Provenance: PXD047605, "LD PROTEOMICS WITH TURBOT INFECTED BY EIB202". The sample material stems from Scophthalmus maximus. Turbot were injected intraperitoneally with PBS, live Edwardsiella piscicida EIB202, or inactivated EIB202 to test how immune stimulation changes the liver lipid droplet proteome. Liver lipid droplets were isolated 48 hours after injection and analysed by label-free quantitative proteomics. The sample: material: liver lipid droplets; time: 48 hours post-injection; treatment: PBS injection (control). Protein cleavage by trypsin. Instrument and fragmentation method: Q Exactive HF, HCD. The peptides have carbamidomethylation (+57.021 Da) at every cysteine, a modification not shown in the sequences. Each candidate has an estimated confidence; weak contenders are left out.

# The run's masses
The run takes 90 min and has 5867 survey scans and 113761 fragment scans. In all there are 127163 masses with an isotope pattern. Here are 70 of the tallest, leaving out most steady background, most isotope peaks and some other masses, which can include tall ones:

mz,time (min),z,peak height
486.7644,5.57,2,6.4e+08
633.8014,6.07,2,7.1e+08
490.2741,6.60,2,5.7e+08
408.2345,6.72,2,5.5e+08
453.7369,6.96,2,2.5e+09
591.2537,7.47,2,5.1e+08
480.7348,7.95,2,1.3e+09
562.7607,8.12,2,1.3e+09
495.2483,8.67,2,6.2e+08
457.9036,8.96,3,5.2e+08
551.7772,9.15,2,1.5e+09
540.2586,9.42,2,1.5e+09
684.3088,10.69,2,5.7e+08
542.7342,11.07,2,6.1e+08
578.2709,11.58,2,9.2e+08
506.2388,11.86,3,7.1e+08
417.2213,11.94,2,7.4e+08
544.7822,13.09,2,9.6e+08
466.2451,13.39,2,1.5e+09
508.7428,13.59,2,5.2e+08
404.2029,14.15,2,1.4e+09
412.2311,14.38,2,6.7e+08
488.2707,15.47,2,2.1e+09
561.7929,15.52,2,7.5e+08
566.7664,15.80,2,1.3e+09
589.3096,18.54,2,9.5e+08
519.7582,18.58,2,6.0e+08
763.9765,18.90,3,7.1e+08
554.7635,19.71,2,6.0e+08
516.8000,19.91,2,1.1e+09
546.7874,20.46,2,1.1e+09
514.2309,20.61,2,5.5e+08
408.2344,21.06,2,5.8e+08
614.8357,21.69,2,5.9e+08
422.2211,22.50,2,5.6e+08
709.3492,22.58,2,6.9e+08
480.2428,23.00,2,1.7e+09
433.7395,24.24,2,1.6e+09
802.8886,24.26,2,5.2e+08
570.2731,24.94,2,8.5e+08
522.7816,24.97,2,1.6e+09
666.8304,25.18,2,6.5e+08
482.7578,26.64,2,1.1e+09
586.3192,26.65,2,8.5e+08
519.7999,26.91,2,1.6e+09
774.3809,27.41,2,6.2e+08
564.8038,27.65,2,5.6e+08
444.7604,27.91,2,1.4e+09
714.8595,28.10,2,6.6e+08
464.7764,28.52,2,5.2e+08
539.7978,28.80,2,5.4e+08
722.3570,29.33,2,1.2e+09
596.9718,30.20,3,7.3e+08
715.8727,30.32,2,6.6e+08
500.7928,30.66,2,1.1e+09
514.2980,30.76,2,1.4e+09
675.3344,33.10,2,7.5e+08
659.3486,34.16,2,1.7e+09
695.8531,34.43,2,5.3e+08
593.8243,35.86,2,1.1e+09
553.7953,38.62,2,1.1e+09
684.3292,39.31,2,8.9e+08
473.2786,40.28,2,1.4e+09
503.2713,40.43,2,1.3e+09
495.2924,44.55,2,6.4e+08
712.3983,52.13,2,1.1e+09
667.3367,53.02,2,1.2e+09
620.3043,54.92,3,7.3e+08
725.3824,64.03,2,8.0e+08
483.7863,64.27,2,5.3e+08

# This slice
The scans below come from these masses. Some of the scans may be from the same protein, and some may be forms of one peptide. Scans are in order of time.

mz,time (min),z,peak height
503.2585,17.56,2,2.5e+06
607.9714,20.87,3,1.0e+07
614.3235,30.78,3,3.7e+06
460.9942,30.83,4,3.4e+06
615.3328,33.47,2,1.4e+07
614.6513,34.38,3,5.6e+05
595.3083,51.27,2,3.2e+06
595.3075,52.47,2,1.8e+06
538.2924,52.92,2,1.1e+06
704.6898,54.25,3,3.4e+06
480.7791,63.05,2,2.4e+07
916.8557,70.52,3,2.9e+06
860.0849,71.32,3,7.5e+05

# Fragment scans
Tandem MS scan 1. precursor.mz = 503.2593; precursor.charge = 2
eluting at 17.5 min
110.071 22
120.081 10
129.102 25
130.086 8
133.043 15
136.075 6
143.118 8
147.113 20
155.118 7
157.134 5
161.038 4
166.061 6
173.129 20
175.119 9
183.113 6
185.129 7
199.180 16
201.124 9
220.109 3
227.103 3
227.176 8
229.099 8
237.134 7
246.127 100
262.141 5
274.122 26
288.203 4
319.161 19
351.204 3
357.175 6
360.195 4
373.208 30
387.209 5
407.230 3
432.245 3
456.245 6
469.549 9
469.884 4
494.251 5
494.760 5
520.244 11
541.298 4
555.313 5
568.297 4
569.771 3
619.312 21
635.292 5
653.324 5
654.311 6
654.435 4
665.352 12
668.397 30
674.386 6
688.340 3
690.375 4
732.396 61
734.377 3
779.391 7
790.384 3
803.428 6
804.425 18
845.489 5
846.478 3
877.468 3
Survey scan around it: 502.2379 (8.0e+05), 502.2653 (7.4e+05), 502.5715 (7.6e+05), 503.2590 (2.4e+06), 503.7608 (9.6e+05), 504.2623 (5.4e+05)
Candidate sequences:
- CIIVM(ox)PEK 99%
Peak labels: 129.102 (y(1)-H2O), 130.086 (y(1)-NH3), 133.043 (a(1)), 147.113 (y(1)), 199.180 (int II-CO), 227.103 (int PE), 227.176 (int II), 246.127 (a(2)), 274.122 (b(2)), 360.195 (int IVM(ox)), 373.208 (y(3)), 387.209 (b(3)), 456.245 (y(4)-CH4SO), 494.251 (p-H2O++), 520.244 (y(4)), 555.313 (y(5)-CH4SO), 619.312 (y(5)), 668.397 (y(6)-CH4SO), 732.396 (y(6))

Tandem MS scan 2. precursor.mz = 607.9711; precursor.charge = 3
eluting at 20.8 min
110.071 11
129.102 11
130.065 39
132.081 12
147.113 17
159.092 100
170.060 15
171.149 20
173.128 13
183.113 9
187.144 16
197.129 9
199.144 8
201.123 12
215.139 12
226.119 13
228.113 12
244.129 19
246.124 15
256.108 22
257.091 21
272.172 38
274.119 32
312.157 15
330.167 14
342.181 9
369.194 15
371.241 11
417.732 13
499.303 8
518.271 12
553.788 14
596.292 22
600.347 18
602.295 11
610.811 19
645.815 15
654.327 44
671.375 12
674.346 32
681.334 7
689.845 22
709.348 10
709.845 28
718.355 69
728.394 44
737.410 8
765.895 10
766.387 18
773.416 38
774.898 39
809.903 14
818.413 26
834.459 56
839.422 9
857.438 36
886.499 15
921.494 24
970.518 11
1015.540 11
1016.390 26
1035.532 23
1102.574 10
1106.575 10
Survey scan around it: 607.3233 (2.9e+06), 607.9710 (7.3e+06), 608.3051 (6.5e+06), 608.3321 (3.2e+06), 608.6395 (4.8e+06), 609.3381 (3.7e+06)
Candidate sequences:
- WSLGASNANSPHTQVPR 99%
Peak labels: 110.071 (immonium H), 159.092 (immonium W), 197.129 (int VP), 246.124 (a(2)), 256.108 (b(2)-H2O), 272.172 (y(2)), 274.119 (b(2)), 369.194 (b(3)-H2O), 371.241 (y(3)), 417.732 (y(7)++), 499.303 (y(4)), 518.271 (y(9)++), 553.788 (y(10)++), 600.347 (y(5)), 602.295 (b(6)), 610.811 (y(11)++), 645.815 (y(12)-NH3++), 654.327 (y(12)++), 681.334 (y(13)-NH3++), 689.845 (y(13)++), 709.348 (y(14)-H2O++), 709.845 (y(14)-NH3++), 718.355 (y(14)++), 737.410 (y(6)), 765.895 (y(15)-H2O++), 766.387 (y(15)-NH3++), 774.898 (y(15)++), 809.903 (y(16)-NH3++), 818.413 (y(16)++), 834.459 (y(7)), 921.494 (y(8)), 1035.532 (y(9)), 1106.575 (y(10))
Probably mixed in: LSEIVGNNIEK (2+, m/z 608.33): 147.113 (y(1)), 201.123 (b(2)), 330.167 (b(3)), 674.346 (y(6)), 773.416 (y(7)), 886.499 (y(8)), 1015.540 (y(9)), 1102.574 (y(10))

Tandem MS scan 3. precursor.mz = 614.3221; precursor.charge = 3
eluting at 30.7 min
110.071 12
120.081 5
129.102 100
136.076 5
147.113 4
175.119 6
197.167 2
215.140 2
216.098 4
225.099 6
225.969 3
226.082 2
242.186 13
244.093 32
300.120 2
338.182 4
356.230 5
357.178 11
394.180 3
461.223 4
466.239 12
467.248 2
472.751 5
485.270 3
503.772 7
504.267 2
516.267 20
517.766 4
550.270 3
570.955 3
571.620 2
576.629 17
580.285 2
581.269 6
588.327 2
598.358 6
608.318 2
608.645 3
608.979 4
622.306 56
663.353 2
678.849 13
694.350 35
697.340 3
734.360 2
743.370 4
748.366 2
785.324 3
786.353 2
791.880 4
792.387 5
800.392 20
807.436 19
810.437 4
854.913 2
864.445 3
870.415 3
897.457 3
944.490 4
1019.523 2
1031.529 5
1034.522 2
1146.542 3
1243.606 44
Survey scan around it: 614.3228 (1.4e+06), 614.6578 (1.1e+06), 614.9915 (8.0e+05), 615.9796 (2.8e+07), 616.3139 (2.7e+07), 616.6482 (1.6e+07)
Candidate sequences:
- LKNEIPDSHILDQYR 99%
Peak labels: 110.071 (immonium H), 136.076 (immonium Y), 175.119 (y(1)), 216.098 (int NE-CO), 225.099 (int SH), 226.082 (int NE-H2O), 242.186 (b(2)), 244.093 (int NE), 300.120 (int PDS), 338.182 (y(2)), 356.230 (b(3)), 357.178 (int NEI), 466.239 (y(3)), 472.751 (y(7)++), 485.270 (b(4)), 516.267 (y(8)++), 517.766 (b(9)++), 576.629 (y(14)+++), 581.269 (y(4)), 598.358 (b(5)), 608.318 (p-H2O+++), 608.645 (p-NH3+++), 608.979 (p-NH3+++ iso1), 622.306 (y(10)++), 678.849 (y(11)++), 694.350 (y(5)), 734.360 (y(12)-H2O++), 743.370 (y(12)++), 791.880 (y(13)-NH3++), 792.387 (y(13)-NH3++ iso1), 800.392 (y(13)++), 807.436 (y(6)), 810.437 (b(7)), 864.445 (y(14)++), 897.457 (b(8)), 944.490 (y(7)), 1031.529 (y(8)), 1034.522 (b(9)), 1146.542 (y(9)), 1243.606 (y(10))

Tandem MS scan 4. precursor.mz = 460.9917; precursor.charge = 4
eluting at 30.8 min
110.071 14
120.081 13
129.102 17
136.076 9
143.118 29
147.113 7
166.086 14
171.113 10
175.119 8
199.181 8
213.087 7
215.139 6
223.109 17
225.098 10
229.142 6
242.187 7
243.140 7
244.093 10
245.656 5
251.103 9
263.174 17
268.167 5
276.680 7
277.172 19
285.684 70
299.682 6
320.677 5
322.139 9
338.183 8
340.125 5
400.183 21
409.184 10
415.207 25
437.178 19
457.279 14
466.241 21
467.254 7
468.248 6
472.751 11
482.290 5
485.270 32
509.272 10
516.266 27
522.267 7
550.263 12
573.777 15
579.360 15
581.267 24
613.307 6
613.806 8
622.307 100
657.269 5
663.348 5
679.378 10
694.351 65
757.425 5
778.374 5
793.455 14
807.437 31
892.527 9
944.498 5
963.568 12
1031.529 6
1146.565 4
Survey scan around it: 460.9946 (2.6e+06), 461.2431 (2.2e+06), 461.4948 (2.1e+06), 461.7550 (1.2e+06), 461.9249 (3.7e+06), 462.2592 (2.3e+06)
Same neutral mass as scan 3, at another charge and at about the same time. Recurring here: scan 3's y(5), y(6), y(7), y(7)++, y(8), y(8)++, y(9) and y(10)++.
Candidate sequences:
- LKNEIPDSHILDQYR 90%
Peak labels: 110.071 (immonium H), 136.076 (immonium Y), 175.119 (y(1)), 213.087 (int PD), 225.098 (int SH), 242.187 (b(2)), 243.140 (b(4)++), 244.093 (int NE), 299.682 (b(5)++), 338.183 (y(2)), 340.125 (int DSH), 415.207 (y(10)+++), 437.178 (int PDSH), 457.279 (a(4)), 466.241 (y(3)), 468.248 (b(4)-NH3), 472.751 (y(7)++), 485.270 (b(4)), 516.266 (y(8)++), 550.263 (int PDSHI), 573.777 (y(9)++), 581.267 (y(4)), 613.307 (y(10)-H2O++), 613.806 (y(10)-H2O++ iso1), 622.307 (y(10)++), 663.348 (int PDSHIL), 694.351 (y(5)), 807.437 (y(6)), 944.498 (y(7)), 1031.529 (y(8)), 1146.565 (y(9))

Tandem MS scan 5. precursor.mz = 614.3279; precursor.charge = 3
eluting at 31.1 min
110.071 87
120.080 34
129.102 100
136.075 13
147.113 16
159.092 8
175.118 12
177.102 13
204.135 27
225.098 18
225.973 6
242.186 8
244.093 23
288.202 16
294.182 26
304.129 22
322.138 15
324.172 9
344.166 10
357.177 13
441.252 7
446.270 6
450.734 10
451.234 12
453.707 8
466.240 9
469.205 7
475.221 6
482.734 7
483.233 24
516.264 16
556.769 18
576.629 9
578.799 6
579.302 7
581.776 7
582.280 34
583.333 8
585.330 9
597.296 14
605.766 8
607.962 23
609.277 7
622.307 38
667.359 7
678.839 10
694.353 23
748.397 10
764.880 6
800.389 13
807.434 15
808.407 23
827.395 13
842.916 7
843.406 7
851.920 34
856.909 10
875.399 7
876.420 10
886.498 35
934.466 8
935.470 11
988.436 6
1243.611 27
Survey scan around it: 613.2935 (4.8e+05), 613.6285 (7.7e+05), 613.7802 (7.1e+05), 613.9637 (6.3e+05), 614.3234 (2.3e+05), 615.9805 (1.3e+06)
Same precursor as scan 3 and at about the same time. Recurring here: that scan's y(5), y(6), y(8)++, y(10), y(10)++, y(11)++, y(13)++ and y(14)+++.
Candidate sequences:
- LKNEIPDSHILDQYR 90%
Peak labels: 110.071 (immonium H), 136.075 (immonium Y), 175.118 (y(1)), 242.186 (b(2)), 357.177 (int NEI), 466.240 (y(3)), 516.264 (y(8)++), 576.629 (y(14)+++), 622.307 (y(10)++), 678.839 (y(11)++), 694.353 (y(5)), 800.389 (y(13)++), 807.434 (y(6)), 1243.611 (y(10))

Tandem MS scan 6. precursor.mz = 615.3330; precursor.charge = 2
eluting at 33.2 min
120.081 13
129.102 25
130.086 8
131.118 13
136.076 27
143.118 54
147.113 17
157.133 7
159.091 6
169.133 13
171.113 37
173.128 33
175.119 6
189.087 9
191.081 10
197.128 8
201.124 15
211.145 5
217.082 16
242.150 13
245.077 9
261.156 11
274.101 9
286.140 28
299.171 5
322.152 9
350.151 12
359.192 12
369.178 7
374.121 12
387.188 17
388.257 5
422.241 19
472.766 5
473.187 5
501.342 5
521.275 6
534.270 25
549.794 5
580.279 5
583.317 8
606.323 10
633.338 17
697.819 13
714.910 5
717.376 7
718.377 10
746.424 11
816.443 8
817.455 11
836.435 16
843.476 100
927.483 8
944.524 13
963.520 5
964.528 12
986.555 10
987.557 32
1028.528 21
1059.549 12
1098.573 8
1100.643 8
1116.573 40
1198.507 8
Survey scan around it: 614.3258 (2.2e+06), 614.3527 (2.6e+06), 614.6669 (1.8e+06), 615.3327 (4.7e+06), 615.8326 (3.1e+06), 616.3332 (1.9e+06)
Candidate sequences:
- IGDTPLVCINK 99%
Peak labels: 129.102 (y(1)-H2O), 130.086 (y(1)-NH3), 143.118 (a(2)), 147.113 (y(1)), 171.113 (b(2)), 189.087 (int DT-CO), 211.145 (int PL), 217.082 (int DT), 261.156 (y(2)), 274.101 (int GDT), 286.140 (b(3)), 369.178 (b(4)-H2O), 387.188 (b(4)), 422.241 (y(7)++), 472.766 (y(8)++), 521.275 (y(9)-H2O++), 534.270 (y(4)), 606.323 (p-H2O++), 633.338 (y(5)), 746.424 (y(6)), 843.476 (y(7)), 944.524 (y(8)), 1059.549 (y(9)), 1116.573 (y(10))
Probably mixed in: LQGLVLTGSPDK (2+, m/z 614.35): 242.150 (b(2)), 299.171 (b(3)), 359.192 (y(3)), 717.376 (y(7)), 816.443 (y(8)), 986.555 (y(10))

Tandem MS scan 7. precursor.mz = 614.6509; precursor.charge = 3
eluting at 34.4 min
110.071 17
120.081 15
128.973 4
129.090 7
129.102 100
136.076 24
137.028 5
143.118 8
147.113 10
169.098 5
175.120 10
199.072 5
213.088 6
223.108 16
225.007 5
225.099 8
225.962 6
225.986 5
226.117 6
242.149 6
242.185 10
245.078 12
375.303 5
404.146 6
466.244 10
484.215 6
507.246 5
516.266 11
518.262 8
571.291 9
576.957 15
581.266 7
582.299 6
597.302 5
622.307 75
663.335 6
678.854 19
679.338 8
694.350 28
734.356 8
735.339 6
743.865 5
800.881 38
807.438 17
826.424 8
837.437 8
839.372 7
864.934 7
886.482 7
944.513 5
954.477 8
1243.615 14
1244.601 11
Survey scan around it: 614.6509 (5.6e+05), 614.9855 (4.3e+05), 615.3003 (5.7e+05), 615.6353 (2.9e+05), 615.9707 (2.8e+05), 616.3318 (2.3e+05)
Compared with scan 5, the neutral mass is about 0.97 Da heavier. Recurring here: scan 5's y(1), y(3), y(5), y(6), y(8)++, y(10), y(10)++ and y(11)++. Moved by the same mass, divided by the ion's charge: scan 5's y(13)++ to 800.881, y(14)+++ to 576.957.
Candidate sequences:
- LKN(deam)EIPDSHILDQYR 85%
Peak labels: 110.071 (immonium H), 136.076 (immonium Y), 175.120 (y(1)), 213.088 (int PD), 225.099 (int SH), 242.185 (b(2)), 245.078 (int N(deam)E), 466.244 (y(3)), 516.266 (y(8)++), 518.262 (b(9)++), 576.957 (y(14)+++), 581.266 (y(4)), 622.307 (y(10)++), 678.854 (y(11)++), 694.350 (y(5)), 734.356 (y(12)-H2O++), 800.881 (y(13)++), 807.438 (y(6)), 864.934 (y(14)++), 944.513 (y(7)), 1243.615 (y(10))

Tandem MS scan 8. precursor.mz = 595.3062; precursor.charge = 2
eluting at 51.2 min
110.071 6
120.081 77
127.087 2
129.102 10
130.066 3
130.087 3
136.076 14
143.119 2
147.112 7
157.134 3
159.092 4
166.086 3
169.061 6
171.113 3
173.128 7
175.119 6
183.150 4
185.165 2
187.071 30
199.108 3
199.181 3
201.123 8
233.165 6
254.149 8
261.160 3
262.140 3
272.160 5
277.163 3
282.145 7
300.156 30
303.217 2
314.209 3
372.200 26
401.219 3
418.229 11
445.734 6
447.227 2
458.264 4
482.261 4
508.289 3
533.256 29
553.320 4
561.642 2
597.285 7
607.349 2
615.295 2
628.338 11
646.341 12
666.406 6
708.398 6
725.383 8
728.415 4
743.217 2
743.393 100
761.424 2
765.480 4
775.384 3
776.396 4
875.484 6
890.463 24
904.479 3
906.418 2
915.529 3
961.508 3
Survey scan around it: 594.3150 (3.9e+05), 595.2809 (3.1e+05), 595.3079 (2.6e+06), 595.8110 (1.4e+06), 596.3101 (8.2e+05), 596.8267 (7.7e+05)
Candidate sequences:
- EGLFPLN(deam)GVDK 99%
Peak labels: 120.081 (immonium F), 129.102 (y(1)-H2O), 130.087 (y(1)-NH3), 143.119 (int GL-CO), 147.112 (y(1)), 169.061 (b(2)-H2O), 171.113 (int GL), 187.071 (b(2)), 233.165 (int LF-CO), 261.160 (int LF), 262.140 (y(2)), 272.160 (a(3)), 282.145 (b(3)-H2O), 300.156 (b(3)), 372.200 (y(7)++), 418.229 (y(4)), 445.734 (y(8)++), 447.227 (b(4)), 482.261 (int PLN(deam)GV), 533.256 (y(5)), 597.285 (int PLN(deam)GVD), 646.341 (y(6)), 725.383 (y(7)-H2O), 743.393 (y(7)), 890.463 (y(8))

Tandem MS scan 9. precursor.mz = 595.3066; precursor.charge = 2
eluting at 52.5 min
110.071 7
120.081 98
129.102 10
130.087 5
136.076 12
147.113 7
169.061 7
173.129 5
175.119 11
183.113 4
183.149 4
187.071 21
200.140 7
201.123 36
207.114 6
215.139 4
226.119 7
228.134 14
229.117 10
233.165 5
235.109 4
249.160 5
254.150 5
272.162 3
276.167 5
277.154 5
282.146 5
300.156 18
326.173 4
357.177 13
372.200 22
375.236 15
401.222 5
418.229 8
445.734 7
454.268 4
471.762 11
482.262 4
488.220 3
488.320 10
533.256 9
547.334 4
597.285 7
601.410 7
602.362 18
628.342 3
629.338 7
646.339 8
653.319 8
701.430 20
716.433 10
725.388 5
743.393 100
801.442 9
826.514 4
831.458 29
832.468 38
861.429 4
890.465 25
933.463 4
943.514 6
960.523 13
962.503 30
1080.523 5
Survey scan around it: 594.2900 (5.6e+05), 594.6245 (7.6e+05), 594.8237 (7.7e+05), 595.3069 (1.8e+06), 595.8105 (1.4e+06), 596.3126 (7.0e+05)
Same precursor as scan 8. Recurring here: that scan's y(1), y(4), y(5), y(6), y(7), y(7)++, y(8) and y(8)++.
Candidate sequences:
- EGLFPLN(deam)GVDK 99%
Peak labels: 120.081 (immonium F), 129.102 (y(1)-H2O), 130.087 (y(1)-NH3), 147.113 (y(1)), 169.061 (b(2)-H2O), 187.071 (b(2)), 201.123 (int LN(deam)-CO), 229.117 (int LN(deam)), 272.162 (a(3)), 282.146 (b(3)-H2O), 300.156 (b(3)), 326.173 (int PLN(deam)), 372.200 (y(7)++), 418.229 (y(4)), 445.734 (y(8)++), 482.262 (int PLN(deam)GV), 533.256 (y(5)), 597.285 (int PLN(deam)GVD), 646.339 (y(6)), 725.388 (y(7)-H2O), 743.393 (y(7)), 890.465 (y(8))

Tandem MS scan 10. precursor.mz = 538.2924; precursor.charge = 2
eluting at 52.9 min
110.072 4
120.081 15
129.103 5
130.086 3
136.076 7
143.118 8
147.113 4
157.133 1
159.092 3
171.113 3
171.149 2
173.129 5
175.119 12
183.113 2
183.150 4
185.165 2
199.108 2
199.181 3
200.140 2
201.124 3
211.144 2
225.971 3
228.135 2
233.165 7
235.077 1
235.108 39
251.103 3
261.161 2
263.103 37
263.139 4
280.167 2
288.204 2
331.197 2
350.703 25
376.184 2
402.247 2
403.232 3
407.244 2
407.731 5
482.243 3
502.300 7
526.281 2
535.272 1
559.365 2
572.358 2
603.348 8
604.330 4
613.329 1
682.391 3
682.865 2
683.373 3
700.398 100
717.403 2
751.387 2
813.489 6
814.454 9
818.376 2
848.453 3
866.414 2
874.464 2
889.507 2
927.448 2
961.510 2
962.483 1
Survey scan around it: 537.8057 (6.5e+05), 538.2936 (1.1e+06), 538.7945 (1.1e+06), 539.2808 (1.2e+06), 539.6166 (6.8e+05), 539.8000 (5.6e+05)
Candidate sequences:
- DFIPTVLDR 99%
Peak labels: 120.081 (immonium F), 171.113 (int PT-CO), 173.129 (int TV-CO), 175.119 (y(1)), 183.113 (int TV-H2O), 183.150 (int IP-CO), 199.108 (int PT), 201.124 (int TV), 211.144 (int IP), 233.165 (int FI-CO), 235.108 (a(2)), 261.161 (int FI), 263.103 (b(2)), 350.703 (y(6)++), 376.184 (b(3)), 403.232 (y(3)), 407.244 (y(7)++), 502.300 (y(4)), 603.348 (y(5)), 682.391 (y(6)-H2O), 683.373 (y(6)-NH3), 700.398 (y(6)), 813.489 (y(7))

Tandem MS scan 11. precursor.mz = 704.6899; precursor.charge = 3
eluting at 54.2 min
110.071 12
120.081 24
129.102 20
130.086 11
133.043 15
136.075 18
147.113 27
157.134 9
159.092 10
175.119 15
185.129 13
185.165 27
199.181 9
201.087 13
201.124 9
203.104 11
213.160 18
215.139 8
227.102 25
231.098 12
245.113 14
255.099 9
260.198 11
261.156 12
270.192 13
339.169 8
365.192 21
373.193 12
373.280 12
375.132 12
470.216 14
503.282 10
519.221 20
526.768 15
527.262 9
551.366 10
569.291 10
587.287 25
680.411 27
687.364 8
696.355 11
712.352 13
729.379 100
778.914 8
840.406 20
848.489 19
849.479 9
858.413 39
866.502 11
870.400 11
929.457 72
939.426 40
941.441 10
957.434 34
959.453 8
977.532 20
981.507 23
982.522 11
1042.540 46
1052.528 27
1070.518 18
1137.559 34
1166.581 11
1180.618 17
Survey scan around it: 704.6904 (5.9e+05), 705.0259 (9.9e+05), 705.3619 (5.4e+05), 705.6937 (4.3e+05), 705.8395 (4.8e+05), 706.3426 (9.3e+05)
Candidate sequences:
- IVCVDPEGSILAEPEELNK 99%
Peak labels: 129.102 (y(1)-H2O), 130.086 (y(1)-NH3), 133.043 (immonium C(cam)), 147.113 (y(1)), 157.134 (int LA-CO), 185.129 (int LA), 185.165 (a(2)), 201.087 (int AE), 201.124 (int SI), 213.160 (b(2)), 227.102 (int PE), 261.156 (y(2)), 365.192 (y(6)++), 373.193 (b(3)), 375.132 (int CVD), 503.282 (y(4)), 587.287 (b(5)), 712.352 (y(6)-NH3), 729.379 (y(6)), 840.406 (y(7)-H2O), 858.413 (y(7)), 870.400 (b(8)), 929.457 (y(8)), 939.426 (b(9)-H2O), 941.441 (y(17)-H2O++), 957.434 (b(9)), 1042.540 (y(9)), 1070.518 (b(10))

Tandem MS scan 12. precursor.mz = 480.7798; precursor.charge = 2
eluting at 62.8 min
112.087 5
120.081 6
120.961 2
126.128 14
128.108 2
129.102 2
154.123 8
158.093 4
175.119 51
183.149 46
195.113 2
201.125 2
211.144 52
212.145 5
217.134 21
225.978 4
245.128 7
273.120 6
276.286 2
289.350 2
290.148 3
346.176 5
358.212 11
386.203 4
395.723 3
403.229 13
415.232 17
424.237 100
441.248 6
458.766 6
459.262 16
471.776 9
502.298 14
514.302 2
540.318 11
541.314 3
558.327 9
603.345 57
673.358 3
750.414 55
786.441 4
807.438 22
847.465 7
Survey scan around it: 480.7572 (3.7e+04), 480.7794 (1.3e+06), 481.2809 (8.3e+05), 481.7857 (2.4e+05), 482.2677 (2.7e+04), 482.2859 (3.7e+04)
Compared with scan 10, the neutral mass is about 115.03 Da lighter. Recurring here: that scan's y(1), y(3), y(4) and y(5).
Candidate sequences:
- FIPTVLDR 90%
- IFPTVLDR 5%
These differ by one swap of neighbours.
Peak labels (top candidate): 112.087 (immonium R-NH3), 120.081 (immonium F), 158.093 (y(1)-NH3), 175.119 (y(1)), 273.120 (y(2)-NH3), 290.148 (y(2)), 358.212 (b(3)), 386.203 (y(3)-NH3), 403.229 (y(3)), 441.248 (b(4)-H2O), 459.262 (b(4)), 471.776 (p-H2O++), 502.298 (y(4)), 540.318 (b(5)-H2O), 558.327 (b(5)), 603.345 (y(5)), 786.441 (b(7))

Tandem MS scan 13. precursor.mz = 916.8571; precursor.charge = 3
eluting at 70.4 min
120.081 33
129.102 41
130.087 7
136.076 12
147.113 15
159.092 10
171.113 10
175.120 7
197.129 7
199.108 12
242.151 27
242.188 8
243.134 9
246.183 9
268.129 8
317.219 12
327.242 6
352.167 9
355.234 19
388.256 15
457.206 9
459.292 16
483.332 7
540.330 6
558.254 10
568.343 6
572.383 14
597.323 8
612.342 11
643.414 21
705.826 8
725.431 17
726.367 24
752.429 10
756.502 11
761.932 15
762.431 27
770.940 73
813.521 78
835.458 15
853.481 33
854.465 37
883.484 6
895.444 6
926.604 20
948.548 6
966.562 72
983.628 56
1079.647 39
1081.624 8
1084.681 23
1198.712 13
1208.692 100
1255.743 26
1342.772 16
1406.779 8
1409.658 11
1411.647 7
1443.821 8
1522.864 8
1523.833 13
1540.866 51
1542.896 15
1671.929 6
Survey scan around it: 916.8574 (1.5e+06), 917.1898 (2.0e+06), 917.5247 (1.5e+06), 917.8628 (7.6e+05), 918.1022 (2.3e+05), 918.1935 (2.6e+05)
Candidate sequences:
- AGLLKPGDTIIEPTSGNTGIGLALAAAVK 99%
Peak labels: 129.102 (y(1)-H2O), 130.087 (y(1)-NH3), 147.113 (y(1)), 171.113 (int GL), 199.108 (int PT), 242.151 (b(3)), 242.188 (int LK), 243.134 (int IE), 246.183 (y(2)), 317.219 (y(3)), 327.242 (a(4)), 355.234 (b(4)), 388.256 (y(4)), 457.206 (int PTSGN), 459.292 (y(5)), 483.332 (b(5)), 540.330 (b(11)++), 558.254 (int PTSGNT), 572.383 (y(6)), 597.323 (int PGDTII), 643.414 (y(7)), 752.429 (b(8)), 756.502 (y(8)), 761.932 (y(17)-H2O++), 762.431 (y(17)-NH3++), 770.940 (y(17)++), 813.521 (y(9)), 835.458 (y(18)++), 853.481 (b(9)), 883.484 (b(18)++), 926.604 (y(10)), 948.548 (y(20)++), 966.562 (b(10)), 983.628 (y(11)), 1079.647 (b(11)), 1084.681 (y(12)), 1198.712 (y(13)), 1208.692 (b(12)), 1255.743 (y(14)), 1342.772 (y(15)), 1406.779 (b(14)), 1443.821 (y(16)), 1522.864 (y(17)-H2O), 1523.833 (y(17)-NH3), 1540.866 (y(17))

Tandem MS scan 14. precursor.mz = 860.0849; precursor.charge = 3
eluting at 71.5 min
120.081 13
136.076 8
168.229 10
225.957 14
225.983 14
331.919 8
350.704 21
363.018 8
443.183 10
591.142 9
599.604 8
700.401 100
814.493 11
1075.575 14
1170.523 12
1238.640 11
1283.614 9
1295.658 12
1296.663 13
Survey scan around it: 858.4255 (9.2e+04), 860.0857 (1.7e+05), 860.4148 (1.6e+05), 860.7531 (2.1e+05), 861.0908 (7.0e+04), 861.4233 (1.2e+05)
Candidate sequences:
- TDKTM(ox)YEVEGIGYDFIPTVLDR 60%
Peak labels: 120.081 (immonium F), 136.076 (immonium Y), 350.704 (y(6)++), 443.183 (b(7)++), 700.401 (y(6)), 1075.575 (y(9)), 1238.640 (y(10)), 1295.658 (y(11)), 1296.663 (y(11) iso1)

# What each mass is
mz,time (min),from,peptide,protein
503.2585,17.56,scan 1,CIIVM(ox)PEK,cbsa
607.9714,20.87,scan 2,WSLGASNANSPHTQVPR,cbsa
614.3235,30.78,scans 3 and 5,LKNEIPDSHILDQYR,cbsa
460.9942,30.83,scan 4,LKNEIPDSHILDQYR,cbsa
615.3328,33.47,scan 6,IGDTPLVCINK,cbsa
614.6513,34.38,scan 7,LKN(deam)EIPDSHILDQYR,cbsa
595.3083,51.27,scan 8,EGLFPLN(deam)GVDK,cbsa
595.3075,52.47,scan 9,EGLFPLN(deam)GVDK,cbsa
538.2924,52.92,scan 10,DFIPTVLDR,cbsa
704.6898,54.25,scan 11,IVCVDPEGSILAEPEELNK,cbsa
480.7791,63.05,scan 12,FIPTVLDR,cbsa
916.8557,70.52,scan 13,AGLLKPGDTIIEPTSGNTGIGLALAAAVK,cbsa
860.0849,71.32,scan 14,TDKTM(ox)YEVEGIGYDFIPTVLDR (uncertain),"cbsa, if the peptide is right"

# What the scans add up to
- Scans 1, 2, 3, 4, 5, 6, 7, 8, 9, 10, 11, 12 and 13: 9 peptides of Cystathionine beta-synthase (cbsa, A0A2U9AWE5). These scans cover residues 35-45, 83-99, 113-123, 162-190, 194-201, 239-253, 306-324 and 338-346 of its 589 residues. Scan 14 may belong here too.